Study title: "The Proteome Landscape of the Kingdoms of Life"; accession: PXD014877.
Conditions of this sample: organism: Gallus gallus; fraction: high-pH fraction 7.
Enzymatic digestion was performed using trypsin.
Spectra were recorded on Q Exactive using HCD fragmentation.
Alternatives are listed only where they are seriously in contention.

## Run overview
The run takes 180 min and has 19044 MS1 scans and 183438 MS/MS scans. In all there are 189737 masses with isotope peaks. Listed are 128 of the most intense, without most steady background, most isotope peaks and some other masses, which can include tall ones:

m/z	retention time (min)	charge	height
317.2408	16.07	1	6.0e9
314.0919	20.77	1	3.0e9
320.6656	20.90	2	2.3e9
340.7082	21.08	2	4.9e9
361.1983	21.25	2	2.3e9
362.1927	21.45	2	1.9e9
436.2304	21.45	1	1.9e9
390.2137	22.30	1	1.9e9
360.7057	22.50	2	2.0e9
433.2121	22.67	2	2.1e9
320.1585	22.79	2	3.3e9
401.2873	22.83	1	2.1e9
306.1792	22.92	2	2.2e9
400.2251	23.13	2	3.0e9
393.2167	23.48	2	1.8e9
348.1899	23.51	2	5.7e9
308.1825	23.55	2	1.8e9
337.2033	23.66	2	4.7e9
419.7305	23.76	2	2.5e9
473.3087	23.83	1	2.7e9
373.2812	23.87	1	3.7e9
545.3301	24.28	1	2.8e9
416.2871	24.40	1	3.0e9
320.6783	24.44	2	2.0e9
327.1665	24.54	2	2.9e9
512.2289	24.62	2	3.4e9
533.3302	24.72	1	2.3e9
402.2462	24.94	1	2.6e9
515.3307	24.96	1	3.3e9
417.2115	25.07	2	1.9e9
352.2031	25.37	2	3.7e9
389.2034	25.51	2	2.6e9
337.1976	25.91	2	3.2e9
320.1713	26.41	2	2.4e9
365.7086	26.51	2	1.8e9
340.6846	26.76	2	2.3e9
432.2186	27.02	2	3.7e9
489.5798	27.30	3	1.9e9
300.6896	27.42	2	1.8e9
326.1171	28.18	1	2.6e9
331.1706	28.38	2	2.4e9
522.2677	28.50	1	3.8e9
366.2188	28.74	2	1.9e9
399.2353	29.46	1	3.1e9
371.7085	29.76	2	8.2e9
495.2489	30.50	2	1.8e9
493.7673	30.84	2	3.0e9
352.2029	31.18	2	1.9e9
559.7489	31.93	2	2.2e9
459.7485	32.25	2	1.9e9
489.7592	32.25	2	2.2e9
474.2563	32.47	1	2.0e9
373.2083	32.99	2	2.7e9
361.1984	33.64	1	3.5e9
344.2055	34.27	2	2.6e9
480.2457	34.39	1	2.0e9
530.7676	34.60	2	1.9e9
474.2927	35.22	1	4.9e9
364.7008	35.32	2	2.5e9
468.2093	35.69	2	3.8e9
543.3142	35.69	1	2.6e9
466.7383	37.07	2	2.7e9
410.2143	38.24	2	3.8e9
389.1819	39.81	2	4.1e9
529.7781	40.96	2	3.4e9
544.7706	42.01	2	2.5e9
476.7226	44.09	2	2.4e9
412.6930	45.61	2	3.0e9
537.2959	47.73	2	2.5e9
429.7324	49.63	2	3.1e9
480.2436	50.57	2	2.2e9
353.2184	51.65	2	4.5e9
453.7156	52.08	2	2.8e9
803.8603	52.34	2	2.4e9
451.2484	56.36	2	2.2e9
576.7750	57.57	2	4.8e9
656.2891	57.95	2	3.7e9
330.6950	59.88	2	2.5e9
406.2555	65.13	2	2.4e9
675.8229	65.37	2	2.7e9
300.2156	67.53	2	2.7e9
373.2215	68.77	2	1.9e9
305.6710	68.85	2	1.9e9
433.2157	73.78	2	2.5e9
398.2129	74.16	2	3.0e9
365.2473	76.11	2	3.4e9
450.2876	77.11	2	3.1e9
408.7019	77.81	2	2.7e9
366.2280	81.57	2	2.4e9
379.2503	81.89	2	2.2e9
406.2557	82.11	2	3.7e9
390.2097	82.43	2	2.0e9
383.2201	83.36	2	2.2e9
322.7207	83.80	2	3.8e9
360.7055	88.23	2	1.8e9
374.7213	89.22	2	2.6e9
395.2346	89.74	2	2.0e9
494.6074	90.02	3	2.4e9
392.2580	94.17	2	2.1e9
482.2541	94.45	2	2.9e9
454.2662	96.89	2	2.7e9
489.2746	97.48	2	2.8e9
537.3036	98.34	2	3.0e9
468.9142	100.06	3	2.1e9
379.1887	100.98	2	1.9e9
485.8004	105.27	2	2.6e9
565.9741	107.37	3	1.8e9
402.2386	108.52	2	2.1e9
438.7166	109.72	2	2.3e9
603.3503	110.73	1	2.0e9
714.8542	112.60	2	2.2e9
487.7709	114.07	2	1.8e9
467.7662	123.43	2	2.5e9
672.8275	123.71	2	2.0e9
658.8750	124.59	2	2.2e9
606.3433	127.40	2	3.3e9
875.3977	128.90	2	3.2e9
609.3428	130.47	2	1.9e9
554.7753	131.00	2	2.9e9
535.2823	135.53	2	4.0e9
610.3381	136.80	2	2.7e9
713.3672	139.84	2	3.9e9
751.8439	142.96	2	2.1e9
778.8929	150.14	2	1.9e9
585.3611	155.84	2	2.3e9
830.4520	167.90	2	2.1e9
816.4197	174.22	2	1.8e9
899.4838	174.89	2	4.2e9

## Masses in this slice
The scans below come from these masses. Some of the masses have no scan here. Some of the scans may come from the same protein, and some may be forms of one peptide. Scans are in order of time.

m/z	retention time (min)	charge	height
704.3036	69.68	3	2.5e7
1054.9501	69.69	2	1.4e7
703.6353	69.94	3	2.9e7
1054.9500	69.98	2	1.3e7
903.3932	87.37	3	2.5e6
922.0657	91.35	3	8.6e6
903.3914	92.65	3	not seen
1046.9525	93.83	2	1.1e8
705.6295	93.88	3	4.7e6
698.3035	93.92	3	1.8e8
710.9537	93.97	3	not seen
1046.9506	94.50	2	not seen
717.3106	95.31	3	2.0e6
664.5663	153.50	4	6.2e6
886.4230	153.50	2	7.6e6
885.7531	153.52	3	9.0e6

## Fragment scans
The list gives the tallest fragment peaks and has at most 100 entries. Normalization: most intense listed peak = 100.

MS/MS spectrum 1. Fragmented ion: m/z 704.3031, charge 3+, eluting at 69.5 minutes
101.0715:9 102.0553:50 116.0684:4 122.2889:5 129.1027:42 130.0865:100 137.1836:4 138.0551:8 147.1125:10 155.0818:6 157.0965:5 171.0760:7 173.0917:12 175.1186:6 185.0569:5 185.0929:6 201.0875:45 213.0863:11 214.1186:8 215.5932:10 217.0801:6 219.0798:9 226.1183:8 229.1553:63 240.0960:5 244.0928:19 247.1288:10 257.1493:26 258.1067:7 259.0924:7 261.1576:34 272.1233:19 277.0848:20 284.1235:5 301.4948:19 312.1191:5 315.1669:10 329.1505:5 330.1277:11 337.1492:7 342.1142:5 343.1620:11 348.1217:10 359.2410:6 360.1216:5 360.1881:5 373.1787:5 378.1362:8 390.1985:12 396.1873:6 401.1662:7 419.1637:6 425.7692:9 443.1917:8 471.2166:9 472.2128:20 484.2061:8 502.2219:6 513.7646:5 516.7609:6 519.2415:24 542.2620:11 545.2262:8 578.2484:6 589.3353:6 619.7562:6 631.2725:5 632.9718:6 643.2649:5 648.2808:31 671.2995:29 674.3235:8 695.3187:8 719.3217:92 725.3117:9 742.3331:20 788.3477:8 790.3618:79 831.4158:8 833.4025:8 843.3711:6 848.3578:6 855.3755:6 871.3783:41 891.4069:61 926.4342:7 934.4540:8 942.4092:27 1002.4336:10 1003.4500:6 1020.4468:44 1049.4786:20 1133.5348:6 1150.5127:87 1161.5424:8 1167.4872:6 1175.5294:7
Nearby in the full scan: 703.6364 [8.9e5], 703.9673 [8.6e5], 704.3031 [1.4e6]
Candidate sequences:
- VGGEQAEAEAM[+15.9949]ETAAEEENK via the M+2 peak: confident
Protein: Interleukin enhancer binding factor 3-like protein (ILF3, I3VQH4)
Explained peaks:
101.0715: imm Q
102.0553: imm E
129.1027: a2
130.0865: y1-NH3
147.1125: y1
155.0818: internal TA-H2O
157.0965: b2
173.0917: internal TA
201.0875: internal AE
214.1186: b3
219.0798: internal AM[+15.9949]
240.0960: internal EQ-H2O
244.0928: internal EN
258.1067: internal EQ
259.0924: internal EE
261.1576: y2
272.1233: internal AEA
277.0848: internal M[+15.9949]E
312.1191: internal EAE-H2O
315.1669: a4
330.1277: internal EAE
343.1620: b4
348.1217: internal EAM[+15.9949]
360.1216: internal M[+15.9949]ET-H2O
373.1787: y3-NH3
378.1362: internal M[+15.9949]ET
390.1985: y3
401.1662: internal AEAE
471.2166: b5
502.2219: y4-NH3
519.2415: y4
542.2620: b6
619.7562: y11++
648.2808: y5
671.2995: b7
719.3217: y6
725.3117: b8-NH3
742.3331: b8
790.3618: y7
871.3783: b9
891.4069: y8
942.4092: b10
1002.4336: y9-H2O
1020.4468: y9
1167.4872: y10

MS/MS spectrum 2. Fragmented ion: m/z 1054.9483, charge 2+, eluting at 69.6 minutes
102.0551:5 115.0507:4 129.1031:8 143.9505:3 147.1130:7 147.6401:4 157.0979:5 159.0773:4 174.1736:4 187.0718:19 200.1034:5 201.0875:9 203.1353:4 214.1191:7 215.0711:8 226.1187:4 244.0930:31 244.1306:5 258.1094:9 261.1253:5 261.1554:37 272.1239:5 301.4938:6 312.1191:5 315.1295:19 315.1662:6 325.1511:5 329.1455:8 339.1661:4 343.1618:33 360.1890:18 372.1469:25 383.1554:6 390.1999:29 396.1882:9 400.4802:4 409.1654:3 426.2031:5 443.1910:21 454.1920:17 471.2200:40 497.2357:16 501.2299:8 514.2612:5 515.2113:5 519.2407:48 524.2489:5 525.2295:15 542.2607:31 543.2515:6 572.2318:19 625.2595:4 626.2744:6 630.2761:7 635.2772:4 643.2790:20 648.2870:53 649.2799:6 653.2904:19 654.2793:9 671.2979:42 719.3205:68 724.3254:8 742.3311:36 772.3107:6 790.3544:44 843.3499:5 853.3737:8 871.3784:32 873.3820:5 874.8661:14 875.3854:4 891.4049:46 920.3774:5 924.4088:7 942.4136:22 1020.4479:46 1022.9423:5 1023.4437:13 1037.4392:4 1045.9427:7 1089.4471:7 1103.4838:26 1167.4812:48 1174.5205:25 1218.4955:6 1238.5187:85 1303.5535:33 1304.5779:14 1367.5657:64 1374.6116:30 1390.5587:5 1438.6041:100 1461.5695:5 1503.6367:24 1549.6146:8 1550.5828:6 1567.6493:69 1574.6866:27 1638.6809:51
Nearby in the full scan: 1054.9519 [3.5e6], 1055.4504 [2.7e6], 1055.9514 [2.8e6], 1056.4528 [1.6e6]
Candidate sequences:
- VGGEQAEAEAM[+15.9949]ETAAEEENK: confident
Protein: Interleukin enhancer binding factor 3-like protein (ILF3, I3VQH4)
Explained peaks:
102.0551: imm E
115.0507: internal GG
129.1031: a2
147.1130: y1
157.0979: b2
159.0773: internal GE-CO
187.0718: internal GE
200.1034: internal QA
201.0875: internal AE
214.1191: b3
244.0930: internal EN
244.1306: y2-NH3
258.1094: internal EQ
261.1554: y2
272.1239: internal AEA
315.1295: internal GEQ
315.1662: a4
325.1511: b4-H2O
329.1455: internal EQA
343.1618: b4
390.1999: y3
454.1920: b5-NH3
471.2200: b5
501.2299: y4-H2O
514.2612: a6
519.2407: y4
524.2489: b6-H2O
525.2295: b6-NH3
542.2607: b6
630.2761: y5-H2O
648.2870: y5
653.2904: b7-H2O
654.2793: b7-NH3
671.2979: b7
719.3205: y6
724.3254: b8-H2O
742.3311: b8
790.3544: y7
853.3737: b9-H2O
871.3784: b9
874.8661: y16-H2O++
891.4049: y8
924.4088: b10-H2O
942.4136: b10
1020.4479: y9
1045.9427: parent-H2O++
1089.4471: b11
1103.4838: y10-CH4SO
1167.4812: y10
1174.5205: y11-CH4SO
1218.4955: b12
1238.5187: y11
1367.5657: y12
1438.6041: y13
1503.6367: y14-CH4SO
1549.6146: y14-H2O
1567.6493: y14
1574.6866: y15-CH4SO
1638.6809: y15

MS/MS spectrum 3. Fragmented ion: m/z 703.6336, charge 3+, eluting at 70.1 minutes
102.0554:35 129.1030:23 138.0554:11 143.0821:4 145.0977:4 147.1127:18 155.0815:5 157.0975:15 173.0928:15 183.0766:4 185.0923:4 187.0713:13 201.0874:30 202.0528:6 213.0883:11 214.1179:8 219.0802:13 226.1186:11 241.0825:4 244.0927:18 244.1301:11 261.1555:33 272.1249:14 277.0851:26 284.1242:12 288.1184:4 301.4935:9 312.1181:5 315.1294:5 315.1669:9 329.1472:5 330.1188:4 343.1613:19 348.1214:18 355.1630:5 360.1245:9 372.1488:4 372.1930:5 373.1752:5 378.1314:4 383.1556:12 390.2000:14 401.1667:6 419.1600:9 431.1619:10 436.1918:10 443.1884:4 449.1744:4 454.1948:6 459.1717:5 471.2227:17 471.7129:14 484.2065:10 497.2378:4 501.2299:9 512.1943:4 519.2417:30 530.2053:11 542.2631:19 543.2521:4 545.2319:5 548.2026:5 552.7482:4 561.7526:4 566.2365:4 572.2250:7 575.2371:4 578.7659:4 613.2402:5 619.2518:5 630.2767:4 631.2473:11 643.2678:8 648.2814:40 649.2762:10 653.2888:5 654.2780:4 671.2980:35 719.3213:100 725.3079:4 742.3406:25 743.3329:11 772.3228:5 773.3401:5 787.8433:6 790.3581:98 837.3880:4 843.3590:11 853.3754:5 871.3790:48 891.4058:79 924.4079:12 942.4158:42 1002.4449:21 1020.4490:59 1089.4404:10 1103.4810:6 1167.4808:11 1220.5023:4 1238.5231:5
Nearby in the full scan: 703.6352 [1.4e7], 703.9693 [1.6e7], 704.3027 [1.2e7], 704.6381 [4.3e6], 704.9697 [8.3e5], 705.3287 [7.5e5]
The same neutral mass as scan 2, at another charge and at about the same time. Shared peaks include scan 2's y4, y5, y6, y7, y8, y9, y10 and y11.
Candidate sequences:
- VGGEQAEAEAM[+15.9949]ETAAEEENK: confident
Protein: Interleukin enhancer binding factor 3-like protein (ILF3, I3VQH4)
Explained peaks:
102.0554: imm E
129.1030: a2
143.0821: internal AA
145.0977: internal TA-CO
147.1127: y1
155.0815: internal TA-H2O
157.0975: b2
173.0928: internal TA
183.0766: internal AE-H2O
187.0713: internal GE
201.0874: internal AE
214.1179: b3
219.0802: internal AM[+15.9949]
244.0927: internal EN
244.1301: y2-NH3
261.1555: y2
272.1249: internal AEA
277.0851: internal M[+15.9949]E
315.1294: internal GEQ
315.1669: a4
329.1472: internal EQA
343.1613: b4
348.1214: internal EAM[+15.9949]
360.1245: internal M[+15.9949]ET-H2O
372.1488: internal GGEQ
373.1752: y3-NH3
378.1314: internal M[+15.9949]ET
390.2000: y3
401.1667: internal AEAE
419.1600: internal AEAM[+15.9949]
454.1948: b5-NH3
459.1717: internal AEEE
471.2227: b5
501.2299: y4-H2O
519.2417: y4
542.2631: b6
575.2371: y10-H2O++
630.2767: y5-H2O
648.2814: y5
653.2888: b7-H2O
654.2780: b7-NH3
671.2980: b7
719.3213: y6
725.3079: b8-NH3
742.3406: b8
773.3401: y7-NH3
790.3581: y7
853.3754: b9-H2O
871.3790: b9
891.4058: y8
924.4079: b10-H2O
942.4158: b10
1002.4449: y9-H2O
1020.4490: y9
1089.4404: b11
1103.4810: y10-CH4SO
1167.4808: y10
1220.5023: y11-H2O
1238.5231: y11

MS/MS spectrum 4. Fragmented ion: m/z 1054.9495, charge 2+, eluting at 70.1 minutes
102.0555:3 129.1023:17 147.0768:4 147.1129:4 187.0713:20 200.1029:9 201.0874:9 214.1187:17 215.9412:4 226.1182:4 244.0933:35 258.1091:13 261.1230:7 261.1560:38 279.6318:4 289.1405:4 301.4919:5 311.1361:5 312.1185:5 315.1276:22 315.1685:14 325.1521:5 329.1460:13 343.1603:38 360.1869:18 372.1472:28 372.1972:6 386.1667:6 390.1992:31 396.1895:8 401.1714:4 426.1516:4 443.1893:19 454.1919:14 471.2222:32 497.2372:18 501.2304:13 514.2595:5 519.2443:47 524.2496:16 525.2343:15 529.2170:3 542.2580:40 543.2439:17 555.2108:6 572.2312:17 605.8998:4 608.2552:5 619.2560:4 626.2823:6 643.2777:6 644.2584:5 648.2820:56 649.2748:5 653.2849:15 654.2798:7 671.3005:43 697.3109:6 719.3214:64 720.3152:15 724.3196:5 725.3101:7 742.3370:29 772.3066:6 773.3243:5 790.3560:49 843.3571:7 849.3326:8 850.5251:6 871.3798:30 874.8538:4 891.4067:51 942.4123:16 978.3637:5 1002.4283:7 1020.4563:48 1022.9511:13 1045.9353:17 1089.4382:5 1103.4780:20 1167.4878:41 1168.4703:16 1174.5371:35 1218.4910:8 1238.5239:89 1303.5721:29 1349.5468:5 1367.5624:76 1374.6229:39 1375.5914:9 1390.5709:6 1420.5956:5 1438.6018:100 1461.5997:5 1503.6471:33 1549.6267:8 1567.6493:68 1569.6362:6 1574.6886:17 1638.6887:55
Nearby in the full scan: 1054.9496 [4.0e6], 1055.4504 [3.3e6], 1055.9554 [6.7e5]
The same precursor as scan 2. Recurring here: scan 2's y8, y9, y10, y11, y12, y13, y14 and y15.
Candidate sequences:
- VGGEQAEAEAM[+15.9949]ETAAEEENK: confident
Protein: Interleukin enhancer binding factor 3-like protein (ILF3, I3VQH4)
Explained peaks:
102.0555: imm E
129.1023: a2
147.1129: y1
187.0713: internal GE
200.1029: internal QA
201.0874: internal AE
214.1187: b3
244.0933: internal EN
258.1091: internal EQ
261.1560: y2
311.1361: internal EQA-H2O
315.1276: internal GEQ
315.1685: a4
325.1521: b4-H2O
329.1460: internal EQA
343.1603: b4
386.1667: internal GEQA
390.1992: y3
454.1919: b5-NH3
471.2222: b5
501.2304: y4-H2O
514.2595: a6
519.2443: y4
524.2496: b6-H2O
525.2343: b6-NH3
542.2580: b6
648.2820: y5
653.2849: b7-H2O
654.2798: b7-NH3
671.3005: b7
719.3214: y6
724.3196: b8-H2O
725.3101: b8-NH3
742.3370: b8
773.3243: y7-NH3
790.3560: y7
871.3798: b9
874.8538: y16-H2O++
891.4067: y8
942.4123: b10
1002.4283: y9-H2O
1020.4563: y9
1022.9511: parent-CH4SO++
1045.9353: parent-H2O++
1089.4382: b11
1167.4878: y10
1218.4910: b12
1238.5239: y11
1303.5721: y12-CH4SO
1349.5468: y12-H2O
1367.5624: y12
1390.5709: b14
1420.5956: y13-H2O
1438.6018: y13
1461.5997: b15
1503.6471: y14-CH4SO
1549.6267: y14-H2O
1567.6493: y14
1574.6886: y15-CH4SO
1638.6887: y15

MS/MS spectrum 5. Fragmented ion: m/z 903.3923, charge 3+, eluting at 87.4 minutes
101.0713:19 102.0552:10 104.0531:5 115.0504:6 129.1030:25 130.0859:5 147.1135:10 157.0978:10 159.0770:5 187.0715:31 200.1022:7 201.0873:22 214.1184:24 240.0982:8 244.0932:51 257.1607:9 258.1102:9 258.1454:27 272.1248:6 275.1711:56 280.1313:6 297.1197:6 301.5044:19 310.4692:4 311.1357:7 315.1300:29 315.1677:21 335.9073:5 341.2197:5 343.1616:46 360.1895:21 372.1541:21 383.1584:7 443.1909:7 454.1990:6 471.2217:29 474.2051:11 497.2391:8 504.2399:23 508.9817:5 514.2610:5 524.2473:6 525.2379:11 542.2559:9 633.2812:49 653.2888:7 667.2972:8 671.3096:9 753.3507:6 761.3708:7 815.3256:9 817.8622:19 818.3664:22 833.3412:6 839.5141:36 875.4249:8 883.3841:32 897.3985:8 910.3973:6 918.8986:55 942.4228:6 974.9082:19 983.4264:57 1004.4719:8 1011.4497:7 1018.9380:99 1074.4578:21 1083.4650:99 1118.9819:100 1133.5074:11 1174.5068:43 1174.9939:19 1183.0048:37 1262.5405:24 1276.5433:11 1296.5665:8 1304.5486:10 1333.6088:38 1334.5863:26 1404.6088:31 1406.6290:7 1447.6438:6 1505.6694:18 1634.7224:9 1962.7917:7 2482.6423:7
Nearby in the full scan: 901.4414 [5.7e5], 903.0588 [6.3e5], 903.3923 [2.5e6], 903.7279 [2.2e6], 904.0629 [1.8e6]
Candidate sequences:
- VGGEQAEAEAMETAAEEENKEGGDQK via the M+1 peak: confident
Protein: Interleukin enhancer binding factor 3-like protein (ILF3, I3VQH4)
Explained peaks:
101.0713: imm Q
102.0552: imm E
104.0531: imm M
115.0504: internal GG
129.1030: a2
130.0859: y1-NH3
147.1135: y1
157.0978: b2
159.0770: internal GE-CO
187.0715: internal GE
200.1022: internal QA
201.0873: internal AE
214.1184: b3
240.0982: internal EQ-H2O
244.0932: internal EN
257.1607: y2-H2O
258.1102: internal EQ
258.1454: y2-NH3
272.1248: internal AEA
275.1711: y2
297.1197: internal GEQ-H2O
315.1300: internal GEQ
315.1677: a4
343.1616: b4
372.1541: internal GGEQ
454.1990: b5-NH3
471.2217: b5
504.2399: y5
514.2610: a6
524.2473: b6-H2O
525.2379: b6-NH3
542.2559: b6
633.2812: y6
653.2888: b7-H2O
667.2972: y12++
671.3096: b7
753.3507: y14++
761.3708: y7
817.8622: y15++
818.3664: y15++ isotope
875.4249: y8
883.3841: y16++
897.3985: parent-NH3+++
910.3973: y17-NH3++
918.8986: y17++
942.4228: b10
974.9082: y18-NH3++
983.4264: y18++
1004.4719: y9
1018.9380: y19++
1074.4578: y20-H2O++
1083.4650: y20++
1118.9819: y21++
1133.5074: y10
1174.5068: y22-NH3++
1183.0048: y22++
1262.5405: y11
1304.5486: y25++
1333.6088: y12
1404.6088: y13
1505.6694: y14
1634.7224: y15

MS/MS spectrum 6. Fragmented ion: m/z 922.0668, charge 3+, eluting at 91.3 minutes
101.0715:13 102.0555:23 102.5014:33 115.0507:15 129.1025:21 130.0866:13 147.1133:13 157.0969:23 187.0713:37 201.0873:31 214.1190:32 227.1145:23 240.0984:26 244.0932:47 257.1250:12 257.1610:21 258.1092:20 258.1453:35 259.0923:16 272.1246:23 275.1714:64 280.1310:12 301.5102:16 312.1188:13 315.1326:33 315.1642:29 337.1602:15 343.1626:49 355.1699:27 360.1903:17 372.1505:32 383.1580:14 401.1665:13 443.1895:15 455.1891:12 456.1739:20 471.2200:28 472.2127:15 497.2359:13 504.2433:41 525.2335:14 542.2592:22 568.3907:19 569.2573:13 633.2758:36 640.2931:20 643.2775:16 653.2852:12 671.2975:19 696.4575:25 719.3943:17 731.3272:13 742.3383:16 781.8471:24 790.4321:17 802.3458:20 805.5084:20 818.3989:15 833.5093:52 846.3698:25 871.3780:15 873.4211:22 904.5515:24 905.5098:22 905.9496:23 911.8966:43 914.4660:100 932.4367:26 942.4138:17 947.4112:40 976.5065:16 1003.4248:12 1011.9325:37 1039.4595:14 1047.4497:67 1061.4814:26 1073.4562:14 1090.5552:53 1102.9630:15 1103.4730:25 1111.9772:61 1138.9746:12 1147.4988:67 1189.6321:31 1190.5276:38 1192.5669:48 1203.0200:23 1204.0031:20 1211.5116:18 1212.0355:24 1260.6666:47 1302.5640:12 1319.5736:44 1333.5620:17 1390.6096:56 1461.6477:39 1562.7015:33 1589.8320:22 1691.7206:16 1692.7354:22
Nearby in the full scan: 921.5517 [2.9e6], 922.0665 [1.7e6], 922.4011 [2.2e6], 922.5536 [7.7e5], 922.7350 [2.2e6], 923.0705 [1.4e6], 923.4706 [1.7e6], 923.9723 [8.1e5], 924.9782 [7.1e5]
Relative to scan 4, this peptide measures about 655.29 Da heavier. The peaks in common include that scan's b4, b5, b6, b7, b8, b9, b10 and y1.
Candidate sequences:
- VGGEQAEAEAMETAAEEENK[+57.0215]EGGDQK: probable
Protein: Interleukin enhancer binding factor 3-like protein (ILF3, I3VQH4)
Explained peaks:
101.0715: imm Q
102.0555: imm E
115.0507: internal GG
129.1025: a2
130.0866: y1-NH3
147.1133: y1
157.0969: b2
187.0713: internal GE
201.0873: internal AE
214.1190: b3
240.0984: internal EQ-H2O
244.0932: internal EN
257.1610: y2-H2O
258.1092: internal EQ
258.1453: y2-NH3
259.0923: internal EE
272.1246: internal AEA
275.1714: y2
315.1326: internal GEQ
315.1642: a4
343.1626: b4
372.1505: internal GGEQ
401.1665: internal AEAE
471.2200: b5
504.2433: y5
525.2335: b6-NH3
542.2592: b6
633.2758: y6
653.2852: b7-H2O
671.2975: b7
731.3272: y13++
742.3383: b8
781.8471: y14++
818.3989: y7
846.3698: y15++
871.3780: b9
911.8966: y16++
932.4367: y8
942.4138: b10
947.4112: y17++
1003.4248: y18-NH3++
1011.9325: y18++
1047.4497: y19++
1061.4814: y9
1073.4562: b11
1102.9630: y20-H2O++
1103.4730: y20-NH3++
1111.9772: y20++
1138.9746: y21-NH3++
1147.4988: y21++
1190.5276: y10
1203.0200: y22-NH3++
1211.5116: y22++
1319.5736: y11
1390.6096: y12
1461.6477: y13
1562.7015: y14
1691.7206: y15
1692.7354: y15 isotope

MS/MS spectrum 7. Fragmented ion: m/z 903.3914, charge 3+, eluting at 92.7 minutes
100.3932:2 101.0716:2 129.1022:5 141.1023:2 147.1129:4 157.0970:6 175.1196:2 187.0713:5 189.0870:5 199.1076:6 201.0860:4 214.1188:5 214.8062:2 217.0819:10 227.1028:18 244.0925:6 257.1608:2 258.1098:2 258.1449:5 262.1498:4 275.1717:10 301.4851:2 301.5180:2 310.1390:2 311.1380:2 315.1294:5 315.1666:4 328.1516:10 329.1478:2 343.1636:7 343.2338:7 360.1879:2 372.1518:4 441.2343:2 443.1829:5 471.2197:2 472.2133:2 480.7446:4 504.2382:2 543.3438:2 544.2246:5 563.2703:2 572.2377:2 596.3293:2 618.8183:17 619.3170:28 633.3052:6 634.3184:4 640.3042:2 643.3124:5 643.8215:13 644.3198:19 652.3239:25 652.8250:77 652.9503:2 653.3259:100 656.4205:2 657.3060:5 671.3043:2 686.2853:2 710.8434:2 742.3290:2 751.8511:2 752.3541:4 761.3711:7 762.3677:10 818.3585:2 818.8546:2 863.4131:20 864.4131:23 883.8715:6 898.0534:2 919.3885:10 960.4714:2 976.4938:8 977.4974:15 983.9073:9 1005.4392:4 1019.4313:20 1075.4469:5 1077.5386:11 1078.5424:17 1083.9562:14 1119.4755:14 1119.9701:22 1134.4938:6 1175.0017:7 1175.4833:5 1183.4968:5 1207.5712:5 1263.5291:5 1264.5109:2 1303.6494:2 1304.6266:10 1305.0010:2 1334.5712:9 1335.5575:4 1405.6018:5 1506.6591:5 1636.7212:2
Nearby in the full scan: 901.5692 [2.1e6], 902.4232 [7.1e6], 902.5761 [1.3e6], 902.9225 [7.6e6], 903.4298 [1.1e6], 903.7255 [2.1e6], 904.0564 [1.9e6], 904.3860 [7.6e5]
Against scan 6, the neutral mass is about 56.03 Da lighter. The peaks in common include scan 6's b3, b4, b5, b7, b8, y1, y2 and y5. Shifted by that mass: scan 6's y9 to 1005.4392, y10 to 1134.4938, y11 to 1263.5291, y12 to 1334.5712, y13 to 1405.6018.
Candidate sequences:
- VGGEQAEAEAMETAAEEEN[+0.9840]KEGGDQK: probable
Protein: Interleukin enhancer binding factor 3-like protein (ILF3, I3VQH4)
Explained peaks:
101.0716: imm Q
129.1022: a2
147.1129: y1
157.0970: b2
214.1188: b3
244.0925: internal GGE
257.1608: y2-H2O
258.1449: y2-NH3
275.1717: y2
315.1294: internal GEQ
315.1666: a4
329.1478: internal EQA
343.1636: b4
372.1518: internal GGEQ
471.2197: b5
504.2382: y5
671.3043: b7
742.3290: b8
761.3711: y7
818.3585: y15++
818.8546: y15++ isotope
883.8715: y16++
919.3885: y17++
983.9073: y18++
1005.4392: y9
1019.4313: y19++
1075.4469: y20-NH3++
1083.9562: y20++
1119.4755: y21++
1119.9701: y21++ isotope
1134.4938: y10
1175.0017: y22-NH3++
1183.4968: y22++
1263.5291: y11
1334.5712: y12
1405.6018: y13
1506.6591: y14

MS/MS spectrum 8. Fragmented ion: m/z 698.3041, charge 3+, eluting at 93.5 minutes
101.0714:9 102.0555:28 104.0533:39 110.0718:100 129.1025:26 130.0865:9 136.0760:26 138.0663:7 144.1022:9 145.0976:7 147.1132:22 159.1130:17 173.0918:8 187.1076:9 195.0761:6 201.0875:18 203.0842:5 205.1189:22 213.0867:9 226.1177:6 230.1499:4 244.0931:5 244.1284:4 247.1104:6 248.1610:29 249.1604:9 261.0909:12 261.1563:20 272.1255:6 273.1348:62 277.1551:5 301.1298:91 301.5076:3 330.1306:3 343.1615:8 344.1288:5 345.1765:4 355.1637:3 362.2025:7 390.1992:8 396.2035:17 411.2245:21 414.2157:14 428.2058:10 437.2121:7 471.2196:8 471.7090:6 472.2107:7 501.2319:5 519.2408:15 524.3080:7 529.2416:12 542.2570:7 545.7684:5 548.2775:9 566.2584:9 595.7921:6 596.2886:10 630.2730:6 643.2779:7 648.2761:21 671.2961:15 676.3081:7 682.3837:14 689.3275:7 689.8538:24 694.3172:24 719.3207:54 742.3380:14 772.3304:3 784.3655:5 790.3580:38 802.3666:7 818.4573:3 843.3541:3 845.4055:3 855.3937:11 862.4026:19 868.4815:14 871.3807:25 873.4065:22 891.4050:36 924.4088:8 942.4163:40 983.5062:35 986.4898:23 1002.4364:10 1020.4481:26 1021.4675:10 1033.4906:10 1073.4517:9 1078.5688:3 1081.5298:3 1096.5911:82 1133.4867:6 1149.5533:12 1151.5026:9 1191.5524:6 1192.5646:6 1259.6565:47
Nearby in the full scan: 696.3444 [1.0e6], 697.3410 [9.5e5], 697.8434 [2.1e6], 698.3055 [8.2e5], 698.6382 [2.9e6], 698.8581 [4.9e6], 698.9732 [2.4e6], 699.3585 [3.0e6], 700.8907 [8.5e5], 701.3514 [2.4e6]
Against scan 3, the neutral mass is about 15.99 Da lighter. Shared peaks include that scan's y1, y2, y3, y4, y6, y7, y8 and y9. Shifted by that mass: that scan's b11 to 1073.4517.
Candidate sequences:
- VGGEQAEAEAMETAAEEENK: confident
Protein: Interleukin enhancer binding factor 3-like protein (ILF3, I3VQH4)
Explained peaks:
101.0714: imm Q
102.0555: imm E
104.0533: imm M
129.1025: a2
130.0865: y1-NH3
147.1132: y1
244.0931: internal GGE
244.1284: y2-NH3
261.1563: y2
272.1255: internal AEA
330.1306: internal EAE
343.1615: b4
390.1992: y3
471.2196: b5
501.2319: y4-H2O
519.2408: y4
542.2570: b6
630.2730: y5-H2O
671.2961: b7
719.3207: y6
742.3380: b8
790.3580: y7
871.3807: b9
891.4050: y8
924.4088: b10-H2O
942.4163: b10
1002.4364: y9-H2O
1020.4481: y9
1073.4517: b11
1133.4867: y10-H2O
Probably mixed in: HYIDSVSALYTK (2+, m/z 698.86): y2 248.1610, b2 301.1298, y3 411.2245, b3 414.2157, y4 524.3080, b4 529.2416, y8 868.4815, b8 873.4065, y9 983.5062, b9 986.4898, y10 1096.5911, b10 1149.5533, y11 1259.6565

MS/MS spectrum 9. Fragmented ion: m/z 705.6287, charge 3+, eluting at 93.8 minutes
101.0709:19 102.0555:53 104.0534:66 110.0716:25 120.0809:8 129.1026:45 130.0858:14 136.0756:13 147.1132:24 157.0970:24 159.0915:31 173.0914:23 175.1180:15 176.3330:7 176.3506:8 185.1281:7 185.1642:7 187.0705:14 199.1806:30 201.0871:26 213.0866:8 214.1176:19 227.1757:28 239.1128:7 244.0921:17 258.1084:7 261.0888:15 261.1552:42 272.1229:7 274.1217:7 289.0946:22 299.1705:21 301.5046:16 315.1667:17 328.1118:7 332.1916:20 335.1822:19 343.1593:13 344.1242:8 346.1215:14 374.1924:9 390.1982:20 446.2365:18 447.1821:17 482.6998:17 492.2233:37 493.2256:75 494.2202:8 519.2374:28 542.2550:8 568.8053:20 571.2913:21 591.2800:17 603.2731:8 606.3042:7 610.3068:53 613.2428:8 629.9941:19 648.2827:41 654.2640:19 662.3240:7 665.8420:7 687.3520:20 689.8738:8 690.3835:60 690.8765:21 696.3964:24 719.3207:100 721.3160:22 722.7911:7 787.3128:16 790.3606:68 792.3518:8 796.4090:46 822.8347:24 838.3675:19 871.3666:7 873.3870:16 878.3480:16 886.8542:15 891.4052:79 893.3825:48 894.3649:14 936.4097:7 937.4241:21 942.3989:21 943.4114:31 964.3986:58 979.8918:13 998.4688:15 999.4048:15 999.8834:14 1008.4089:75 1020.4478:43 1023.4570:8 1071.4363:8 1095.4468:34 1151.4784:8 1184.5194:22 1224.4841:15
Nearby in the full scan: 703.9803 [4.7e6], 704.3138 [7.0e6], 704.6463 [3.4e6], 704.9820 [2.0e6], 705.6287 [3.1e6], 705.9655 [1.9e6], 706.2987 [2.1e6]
Against scan 8, this peptide measures about 21.97 Da heavier. Shared peaks include scan 8's y1, y2, y3, y4, y6, y7, y8 and y9. Moved by the same mass: that scan's b10 to 964.3986, b11 to 1095.4468.
Candidate sequences:
- VGGEQAEAEAMETAAEEENK with a sodium ion in place of a proton (+21.982 Da); the site is not settled: probable
Protein: Interleukin enhancer binding factor 3-like protein (ILF3, I3VQH4)
Explained peaks:
101.0709: imm Q
102.0555: imm E
104.0534: imm M
129.1026: a2
130.0858: y1-NH3
147.1132: y1
157.0970: b2
173.0914: internal TA
187.0705: internal GE
201.0871: internal AE
214.1176: b3
244.0921: internal EN
258.1084: internal EQ
261.0888: internal ME
261.1552: y2
272.1229: internal AEA
315.1667: a4
343.1593: b4
390.1982: y3
519.2374: y4
542.2550: b6
648.2827: y5
654.2640: b7-NH3
719.3207: y6
722.7911: y13++
787.3128: y14++
790.3606: y7
822.8347: y15++
873.3870: y8-H2O
878.3480: y16-NH3++
886.8542: y16++
891.4052: y8
942.3989: y17-H2O++
964.3986: b10
979.8918: y18++
999.4048: y19-H2O++
999.8834: y19-NH3++
1008.4089: y19++
1020.4478: y9
1095.4468: b11
1151.4784: y10
1224.4841: b12

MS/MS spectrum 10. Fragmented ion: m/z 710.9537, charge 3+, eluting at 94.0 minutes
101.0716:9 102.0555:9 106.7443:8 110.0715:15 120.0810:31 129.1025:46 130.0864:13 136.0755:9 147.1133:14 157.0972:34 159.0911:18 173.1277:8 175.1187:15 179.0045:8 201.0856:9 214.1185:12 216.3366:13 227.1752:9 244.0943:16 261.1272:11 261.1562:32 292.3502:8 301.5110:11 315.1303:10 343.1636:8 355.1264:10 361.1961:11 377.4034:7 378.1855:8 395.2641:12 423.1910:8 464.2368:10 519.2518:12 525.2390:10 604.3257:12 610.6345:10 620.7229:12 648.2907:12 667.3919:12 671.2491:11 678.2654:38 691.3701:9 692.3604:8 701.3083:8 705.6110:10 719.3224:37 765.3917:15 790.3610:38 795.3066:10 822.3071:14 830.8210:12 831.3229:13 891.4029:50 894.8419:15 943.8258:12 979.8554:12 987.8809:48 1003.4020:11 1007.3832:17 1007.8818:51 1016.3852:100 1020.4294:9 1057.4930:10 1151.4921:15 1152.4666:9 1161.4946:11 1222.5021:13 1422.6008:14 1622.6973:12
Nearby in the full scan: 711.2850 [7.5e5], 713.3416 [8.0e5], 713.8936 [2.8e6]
Relative to scan 8, the neutral mass is about 37.95 Da heavier. The peaks in common include scan 8's b4, y1, y2, y6, y7, y8 and y9.
Candidate sequences:
- VGGEQAEAEAMETAAEEENK, carrying a calcium ion in place of two protons (+37.947 Da) at an undetermined site: probable
Protein: Interleukin enhancer binding factor 3-like protein (ILF3, I3VQH4)
Explained peaks:
101.0716: imm Q
102.0555: imm E
129.1025: a2
130.0864: y1-NH3
147.1133: y1
157.0972: b2
201.0856: internal AE
214.1185: b3
244.0943: internal EN
261.1562: y2
315.1303: internal GEQ
343.1636: b4
525.2390: b6-NH3
648.2907: y5
701.3083: y6-H2O
719.3224: y6
790.3610: y7
795.3066: y14++
822.3071: y15-NH3++
830.8210: y15++
831.3229: y15++ isotope
891.4029: y8
894.8419: y16++
987.8809: y18++
1003.4020: y9-NH3
1007.3832: y19-H2O++
1007.8818: y19-NH3++
1016.3852: y19++
1020.4294: y9
1151.4921: y10
1222.5021: y11
1422.6008: y13

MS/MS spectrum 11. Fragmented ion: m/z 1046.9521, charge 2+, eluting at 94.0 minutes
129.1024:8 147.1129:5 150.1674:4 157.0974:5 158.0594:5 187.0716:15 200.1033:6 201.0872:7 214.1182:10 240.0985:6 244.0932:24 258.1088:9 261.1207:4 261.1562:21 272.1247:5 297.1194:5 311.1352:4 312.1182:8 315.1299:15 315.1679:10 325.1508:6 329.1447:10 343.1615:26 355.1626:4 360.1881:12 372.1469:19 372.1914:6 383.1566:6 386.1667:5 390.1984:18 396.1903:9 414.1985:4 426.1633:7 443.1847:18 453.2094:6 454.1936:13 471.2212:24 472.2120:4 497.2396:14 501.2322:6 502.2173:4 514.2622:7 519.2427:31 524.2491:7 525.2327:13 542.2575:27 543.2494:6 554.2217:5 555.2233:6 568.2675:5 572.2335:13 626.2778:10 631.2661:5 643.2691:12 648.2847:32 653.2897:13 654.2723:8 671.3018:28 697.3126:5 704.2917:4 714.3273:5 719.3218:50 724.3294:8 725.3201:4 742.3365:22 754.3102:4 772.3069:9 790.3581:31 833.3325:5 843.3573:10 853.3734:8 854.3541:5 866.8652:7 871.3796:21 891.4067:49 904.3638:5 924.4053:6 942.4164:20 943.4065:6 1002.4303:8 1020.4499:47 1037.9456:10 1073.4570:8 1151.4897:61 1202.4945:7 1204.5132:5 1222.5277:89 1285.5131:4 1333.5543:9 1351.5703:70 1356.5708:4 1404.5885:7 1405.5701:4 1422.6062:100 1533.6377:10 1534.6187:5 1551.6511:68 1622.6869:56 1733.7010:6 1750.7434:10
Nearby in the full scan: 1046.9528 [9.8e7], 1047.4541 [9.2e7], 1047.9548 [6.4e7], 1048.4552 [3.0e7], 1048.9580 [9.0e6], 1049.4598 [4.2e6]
The same neutral mass as scan 8, at another charge and at about the same time. Shared peaks include scan 8's y1, y2, y3, y4, y6, y7, y8 and y9.
Candidate sequences:
- VGGEQAEAEAMETAAEEENK: confident
Protein: Interleukin enhancer binding factor 3-like protein (ILF3, I3VQH4)
Explained peaks:
129.1024: a2
147.1129: y1
157.0974: b2
187.0716: internal GE
200.1033: internal QA
201.0872: internal AE
214.1182: b3
240.0985: internal EQ-H2O
244.0932: internal EN
258.1088: internal EQ
261.1562: y2
272.1247: internal AEA
297.1194: internal GEQ-H2O
311.1352: internal EQA-H2O
315.1299: internal GEQ
315.1679: a4
325.1508: b4-H2O
329.1447: internal EQA
343.1615: b4
372.1914: y3-H2O
386.1667: internal GEQA
390.1984: y3
453.2094: b5-H2O
454.1936: b5-NH3
471.2212: b5
501.2322: y4-H2O
502.2173: y4-NH3
514.2622: a6
519.2427: y4
524.2491: b6-H2O
525.2327: b6-NH3
542.2575: b6
648.2847: y5
653.2897: b7-H2O
654.2723: b7-NH3
671.3018: b7
719.3218: y6
724.3294: b8-H2O
742.3365: b8
790.3581: y7
853.3734: b9-H2O
854.3541: b9-NH3
866.8652: y16-H2O++
871.3796: b9
891.4067: y8
924.4053: b10-H2O
942.4164: b10
1002.4303: y9-H2O
1020.4499: y9
1037.9456: parent-H2O++
1073.4570: b11
1151.4897: y10
1202.4945: b12
1204.5132: y11-H2O
1222.5277: y11
1333.5543: y12-H2O
1351.5703: y12
1356.5708: b14-H2O
1404.5885: y13-H2O
1405.5701: y13-NH3
1422.6062: y13
1533.6377: y14-H2O
1534.6187: y14-NH3
1551.6511: y14
1622.6869: y15
1750.7434: y16

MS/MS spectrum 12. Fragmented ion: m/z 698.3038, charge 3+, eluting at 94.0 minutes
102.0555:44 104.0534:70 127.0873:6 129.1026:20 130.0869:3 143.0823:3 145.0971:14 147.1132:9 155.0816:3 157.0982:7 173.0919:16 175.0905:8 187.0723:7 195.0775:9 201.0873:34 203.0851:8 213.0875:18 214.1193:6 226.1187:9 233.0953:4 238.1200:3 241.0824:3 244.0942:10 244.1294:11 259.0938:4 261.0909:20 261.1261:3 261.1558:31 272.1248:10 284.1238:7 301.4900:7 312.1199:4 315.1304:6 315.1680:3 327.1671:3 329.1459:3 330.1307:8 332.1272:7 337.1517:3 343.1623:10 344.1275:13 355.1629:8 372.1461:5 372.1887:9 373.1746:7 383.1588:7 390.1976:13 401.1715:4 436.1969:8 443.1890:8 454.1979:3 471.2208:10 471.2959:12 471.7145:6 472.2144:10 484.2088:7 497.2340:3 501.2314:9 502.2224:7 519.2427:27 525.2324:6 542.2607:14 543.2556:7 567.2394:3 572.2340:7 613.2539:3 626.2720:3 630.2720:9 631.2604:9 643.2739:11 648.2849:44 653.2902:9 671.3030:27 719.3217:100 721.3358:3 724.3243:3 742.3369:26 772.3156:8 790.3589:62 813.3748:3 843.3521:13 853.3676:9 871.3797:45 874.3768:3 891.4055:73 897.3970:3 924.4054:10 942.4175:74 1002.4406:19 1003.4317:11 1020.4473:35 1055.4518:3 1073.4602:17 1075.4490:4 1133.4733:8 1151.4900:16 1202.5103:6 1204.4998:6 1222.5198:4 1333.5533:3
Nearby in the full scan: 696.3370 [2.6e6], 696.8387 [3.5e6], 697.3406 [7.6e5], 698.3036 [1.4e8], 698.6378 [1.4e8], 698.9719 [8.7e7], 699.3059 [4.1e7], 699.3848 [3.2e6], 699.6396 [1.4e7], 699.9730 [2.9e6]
Same neutral mass as scan 11, in a different charge state and at about the same time. Shared peaks include scan 11's y4, y5, y6, y7, y8, y9, y10 and y11.
Candidate sequences:
- VGGEQAEAEAMETAAEEENK: confident
Protein: Interleukin enhancer binding factor 3-like protein (ILF3, I3VQH4)
Explained peaks:
102.0555: imm E
104.0534: imm M
129.1026: a2
130.0869: y1-NH3
143.0823: internal AA
145.0971: internal TA-CO
147.1132: y1
155.0816: internal TA-H2O
157.0982: b2
173.0919: internal TA
175.0905: internal AM-CO
187.0723: internal GE
201.0873: internal AE
203.0851: internal AM
214.1193: b3
233.0953: internal ME-CO
241.0824: internal EE-H2O
244.0942: internal EN
244.1294: y2-NH3
259.0938: internal EE
261.0909: internal ME
261.1558: y2
272.1248: internal AEA
312.1199: internal EAE-H2O
315.1304: internal GEQ
315.1680: a4
329.1459: internal EQA
330.1307: internal EAE
332.1272: internal EAM
343.1623: b4
372.1887: y3-H2O
373.1746: y3-NH3
390.1976: y3
454.1979: b5-NH3
471.2208: b5
501.2314: y4-H2O
519.2427: y4
525.2324: b6-NH3
542.2607: b6
567.2394: y10-H2O++
630.2720: y5-H2O
631.2604: y5-NH3
648.2849: y5
653.2902: b7-H2O
671.3030: b7
719.3217: y6
724.3243: b8-H2O
742.3369: b8
790.3589: y7
853.3676: b9-H2O
871.3797: b9
874.3768: y8-NH3
891.4055: y8
924.4054: b10-H2O
942.4175: b10
1002.4406: y9-H2O
1003.4317: y9-NH3
1020.4473: y9
1055.4518: b11-H2O
1073.4602: b11
1133.4733: y10-H2O
1151.4900: y10
1202.5103: b12
1222.5198: y11
1333.5533: y12-H2O

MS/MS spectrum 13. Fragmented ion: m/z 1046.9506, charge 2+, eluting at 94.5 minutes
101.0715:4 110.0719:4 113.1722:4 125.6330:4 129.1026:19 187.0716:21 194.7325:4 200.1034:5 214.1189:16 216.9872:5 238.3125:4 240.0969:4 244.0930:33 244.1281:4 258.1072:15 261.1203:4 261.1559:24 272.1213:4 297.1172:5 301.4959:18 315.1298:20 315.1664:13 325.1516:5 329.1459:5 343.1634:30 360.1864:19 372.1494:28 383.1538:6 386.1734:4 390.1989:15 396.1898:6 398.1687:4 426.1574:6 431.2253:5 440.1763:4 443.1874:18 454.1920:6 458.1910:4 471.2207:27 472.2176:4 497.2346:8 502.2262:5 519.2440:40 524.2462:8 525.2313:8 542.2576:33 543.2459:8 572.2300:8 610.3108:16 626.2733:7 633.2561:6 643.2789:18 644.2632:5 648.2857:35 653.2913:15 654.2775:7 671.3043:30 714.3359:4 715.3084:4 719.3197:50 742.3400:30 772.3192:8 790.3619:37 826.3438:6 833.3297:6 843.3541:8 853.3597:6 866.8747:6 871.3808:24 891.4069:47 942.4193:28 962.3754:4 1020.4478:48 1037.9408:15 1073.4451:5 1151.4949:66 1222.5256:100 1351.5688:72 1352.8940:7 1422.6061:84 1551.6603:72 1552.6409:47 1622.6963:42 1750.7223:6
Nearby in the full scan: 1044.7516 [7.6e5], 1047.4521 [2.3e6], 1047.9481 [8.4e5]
The same neutral mass as scan 12, at another charge and at about the same time. The peaks in common include that scan's y4, y5, y6, y7, y8, y9, y10 and y11.
Candidate sequences:
- VGGEQAEAEAMETAAEEENK: confident
Protein: Interleukin enhancer binding factor 3-like protein (ILF3, I3VQH4)
Explained peaks:
101.0715: imm Q
129.1026: a2
187.0716: internal GE
200.1034: internal QA
214.1189: b3
240.0969: internal EQ-H2O
244.0930: internal EN
244.1281: y2-NH3
258.1072: internal EQ
261.1559: y2
297.1172: internal GEQ-H2O
315.1298: internal GEQ
315.1664: a4
325.1516: b4-H2O
329.1459: internal EQA
343.1634: b4
372.1494: internal GGEQ
390.1989: y3
454.1920: b5-NH3
458.1910: internal EQAE
471.2207: b5
519.2440: y4
524.2462: b6-H2O
525.2313: b6-NH3
542.2576: b6
648.2857: y5
653.2913: b7-H2O
654.2775: b7-NH3
671.3043: b7
719.3197: y6
742.3400: b8
790.3619: y7
853.3597: b9-H2O
866.8747: y16-H2O++
871.3808: b9
891.4069: y8
942.4193: b10
1020.4478: y9
1037.9408: parent-H2O++
1151.4949: y10
1222.5256: y11
1351.5688: y12
1422.6061: y13
1551.6603: y14
1622.6963: y15

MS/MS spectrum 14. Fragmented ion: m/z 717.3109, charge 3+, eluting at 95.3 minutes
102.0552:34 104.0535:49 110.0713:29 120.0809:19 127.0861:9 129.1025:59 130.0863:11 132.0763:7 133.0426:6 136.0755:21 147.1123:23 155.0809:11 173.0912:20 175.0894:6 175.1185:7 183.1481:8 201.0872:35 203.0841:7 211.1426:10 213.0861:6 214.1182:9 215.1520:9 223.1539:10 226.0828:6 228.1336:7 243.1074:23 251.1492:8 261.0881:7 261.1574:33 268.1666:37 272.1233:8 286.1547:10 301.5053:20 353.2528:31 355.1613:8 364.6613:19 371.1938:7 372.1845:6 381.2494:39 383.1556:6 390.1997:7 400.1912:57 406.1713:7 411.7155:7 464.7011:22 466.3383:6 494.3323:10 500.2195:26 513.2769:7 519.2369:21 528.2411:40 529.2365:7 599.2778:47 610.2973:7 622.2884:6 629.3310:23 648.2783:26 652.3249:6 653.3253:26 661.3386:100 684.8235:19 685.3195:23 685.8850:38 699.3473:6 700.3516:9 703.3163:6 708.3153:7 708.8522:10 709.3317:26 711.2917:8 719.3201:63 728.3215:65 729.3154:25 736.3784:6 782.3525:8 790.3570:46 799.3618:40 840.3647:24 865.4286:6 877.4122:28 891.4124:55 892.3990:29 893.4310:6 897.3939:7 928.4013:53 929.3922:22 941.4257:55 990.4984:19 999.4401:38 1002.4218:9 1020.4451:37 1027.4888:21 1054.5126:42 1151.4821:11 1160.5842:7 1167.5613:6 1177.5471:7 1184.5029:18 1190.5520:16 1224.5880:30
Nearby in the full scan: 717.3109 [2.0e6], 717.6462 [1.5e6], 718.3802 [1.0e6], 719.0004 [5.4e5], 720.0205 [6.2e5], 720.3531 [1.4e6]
Candidate sequences:
- VGGE[+57.0215]QAEAEAMETAAEEENK: possible
- [+57.0215]-VGGEQAEAEAMETAAEEENK: unlikely
The peaks do not settle the modification site.
Protein: Interleukin enhancer binding factor 3-like protein (ILF3, I3VQH4), if the peptide is right
Explained peaks under the best match:
102.0552: imm E
104.0535: imm M
129.1025: a2
130.0863: y1-NH3
147.1123: y1
214.1182: b3
261.1574: y2
272.1233: internal AEA
372.1845: y3-H2O
390.1997: y3
519.2369: y4
528.2411: b5
599.2778: b6
648.2783: y5
711.2917: b7-NH3
719.3201: y6
728.3215: b7
790.3570: y7
799.3618: b8
891.4124: y8
928.4013: b9
999.4401: b10
1002.4218: y9-H2O
1020.4451: y9
1151.4821: y10

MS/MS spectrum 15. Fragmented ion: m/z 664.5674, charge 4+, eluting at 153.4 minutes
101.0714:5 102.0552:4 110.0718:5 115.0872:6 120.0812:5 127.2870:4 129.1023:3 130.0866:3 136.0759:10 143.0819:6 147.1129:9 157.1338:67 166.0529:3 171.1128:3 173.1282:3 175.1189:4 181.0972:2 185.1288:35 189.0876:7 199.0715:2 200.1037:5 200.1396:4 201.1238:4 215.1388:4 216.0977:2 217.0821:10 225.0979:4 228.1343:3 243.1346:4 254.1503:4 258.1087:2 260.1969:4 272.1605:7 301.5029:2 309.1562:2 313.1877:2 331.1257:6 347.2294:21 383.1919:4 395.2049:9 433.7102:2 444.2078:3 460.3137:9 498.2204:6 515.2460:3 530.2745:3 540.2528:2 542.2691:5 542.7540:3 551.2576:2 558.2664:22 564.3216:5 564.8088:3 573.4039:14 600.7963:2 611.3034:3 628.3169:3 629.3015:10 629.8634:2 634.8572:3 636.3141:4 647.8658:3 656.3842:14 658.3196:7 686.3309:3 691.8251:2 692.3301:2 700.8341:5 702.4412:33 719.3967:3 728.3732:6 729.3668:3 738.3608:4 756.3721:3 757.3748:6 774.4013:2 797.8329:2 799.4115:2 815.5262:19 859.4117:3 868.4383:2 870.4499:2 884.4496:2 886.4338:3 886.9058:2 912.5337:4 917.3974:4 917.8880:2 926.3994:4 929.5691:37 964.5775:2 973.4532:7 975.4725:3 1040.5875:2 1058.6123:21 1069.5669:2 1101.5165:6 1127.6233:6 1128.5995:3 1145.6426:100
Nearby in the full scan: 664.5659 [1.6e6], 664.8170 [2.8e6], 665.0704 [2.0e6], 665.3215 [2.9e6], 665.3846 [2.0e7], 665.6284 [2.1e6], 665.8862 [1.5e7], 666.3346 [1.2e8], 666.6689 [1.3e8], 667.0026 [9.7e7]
Candidate sequences:
- HSAVYPTQEELEAVQNMVSHTER: confident
Protein: Interleukin enhancer binding factor 3-like protein (ILF3, I3VQH4)
Explained peaks:
101.0714: imm Q
102.0552: imm E
110.0718: imm H
136.0759: imm Y
175.1189: y1
225.0979: b2
395.2049: b4
433.7102: b8-H2O++
530.2745: a5
540.2528: b5-H2O
542.2691: y4
542.7540: y9-NH3++
551.2576: y9++
558.2664: b5
600.7963: y10++
629.3015: y5
636.3141: y11++
691.8251: y12-H2O++
692.3301: y12-NH3++
700.8341: y12++
728.3732: y6
738.3608: b7-H2O
756.3721: b7
757.3748: y13++
859.4117: y7
886.4338: y15++
973.4532: y8
1101.5165: y9

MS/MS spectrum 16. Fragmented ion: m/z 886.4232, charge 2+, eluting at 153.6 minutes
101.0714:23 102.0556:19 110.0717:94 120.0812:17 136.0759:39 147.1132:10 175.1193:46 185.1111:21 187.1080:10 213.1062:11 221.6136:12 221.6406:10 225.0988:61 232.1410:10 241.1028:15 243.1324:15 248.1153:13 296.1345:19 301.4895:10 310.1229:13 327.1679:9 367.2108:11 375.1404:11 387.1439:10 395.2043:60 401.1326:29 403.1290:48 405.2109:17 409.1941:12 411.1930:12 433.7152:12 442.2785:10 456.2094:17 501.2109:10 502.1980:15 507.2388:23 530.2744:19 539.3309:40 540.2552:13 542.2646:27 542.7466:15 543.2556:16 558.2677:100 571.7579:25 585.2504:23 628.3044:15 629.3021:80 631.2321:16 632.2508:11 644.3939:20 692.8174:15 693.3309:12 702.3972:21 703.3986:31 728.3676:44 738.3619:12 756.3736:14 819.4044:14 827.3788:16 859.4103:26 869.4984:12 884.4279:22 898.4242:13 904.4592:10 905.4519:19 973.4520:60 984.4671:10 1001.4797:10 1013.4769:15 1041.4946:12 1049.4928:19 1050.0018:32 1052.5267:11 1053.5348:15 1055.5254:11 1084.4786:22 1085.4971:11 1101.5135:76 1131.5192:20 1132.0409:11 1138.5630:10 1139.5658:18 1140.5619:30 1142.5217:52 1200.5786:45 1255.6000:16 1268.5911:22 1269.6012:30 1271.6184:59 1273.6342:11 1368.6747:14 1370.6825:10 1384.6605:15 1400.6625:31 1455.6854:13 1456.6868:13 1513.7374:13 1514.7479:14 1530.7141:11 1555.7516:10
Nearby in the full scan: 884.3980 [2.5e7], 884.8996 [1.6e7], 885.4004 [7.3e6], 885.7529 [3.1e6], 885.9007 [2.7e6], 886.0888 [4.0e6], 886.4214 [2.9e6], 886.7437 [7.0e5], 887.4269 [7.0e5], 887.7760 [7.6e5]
Against scan 15, the neutral mass is about 883.41 Da lighter. Shared peaks include scan 15's y1, y4, y5, y6, y7, y8 and y9.
Candidate sequences:
- EELEAVQNMVSHTER: probable
Protein: Interleukin enhancer binding factor 3-like protein (ILF3, I3VQH4)
Explained peaks:
101.0714: imm Q
102.0556: a1
110.0717: imm H
175.1193: y1
405.2109: y3
542.2646: y4
542.7466: y9-NH3++
629.3021: y5
728.3676: y6
859.4103: y7
973.4520: y8
1084.4786: y9-NH3
1101.5135: y9
1200.5786: y10
1271.6184: y11
1400.6625: y12
1513.7374: y13
1514.7479: y13 isotope

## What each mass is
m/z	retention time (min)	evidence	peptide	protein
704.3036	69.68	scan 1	VGGEQAEAEAM[+15.9949]ETAAEEENK via the M+2 peak	ILF3
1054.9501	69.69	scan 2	VGGEQAEAEAM[+15.9949]ETAAEEENK	ILF3
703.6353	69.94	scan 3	VGGEQAEAEAM[+15.9949]ETAAEEENK	ILF3
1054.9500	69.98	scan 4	VGGEQAEAEAM[+15.9949]ETAAEEENK	ILF3
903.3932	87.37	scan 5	VGGEQAEAEAMETAAEEENKEGGDQK via the M+1 peak	ILF3
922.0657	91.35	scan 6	VGGEQAEAEAMETAAEEENK[+57.0215]EGGDQK	ILF3
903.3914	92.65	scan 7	VGGEQAEAEAMETAAEEEN[+0.9840]KEGGDQK	ILF3
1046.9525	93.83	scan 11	VGGEQAEAEAMETAAEEENK	ILF3
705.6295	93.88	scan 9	VGGEQAEAEAMETAAEEENK plus a sodium ion in place of a proton (+21.982 Da), site not determined	ILF3
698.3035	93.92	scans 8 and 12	VGGEQAEAEAMETAAEEENK	ILF3
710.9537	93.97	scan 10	VGGEQAEAEAMETAAEEENK with a calcium ion in place of two protons (+37.947 Da); the site is not settled	ILF3
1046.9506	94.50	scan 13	VGGEQAEAEAMETAAEEENK	ILF3
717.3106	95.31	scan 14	VGGE[+57.0215]QAEAEAMETAAEEENK (only a guess)	ILF3, if the peptide is right
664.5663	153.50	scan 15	HSAVYPTQEELEAVQNMVSHTER	ILF3
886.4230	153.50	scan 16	EELEAVQNMVSHTER	ILF3
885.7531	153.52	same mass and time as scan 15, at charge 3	HSAVYPTQEELEAVQNMVSHTER	ILF3

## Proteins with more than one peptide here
- Scans 1, 2, 3, 4, 5, 6, 7, 8, 9, 10, 11, 12, 13, 15 and 16: 4 peptides of Interleukin enhancer binding factor 3-like protein (ILF3, I3VQH4). These scans cover residues 18-40 and 55-80 of its 893 residues. Scan 14 may belong here too.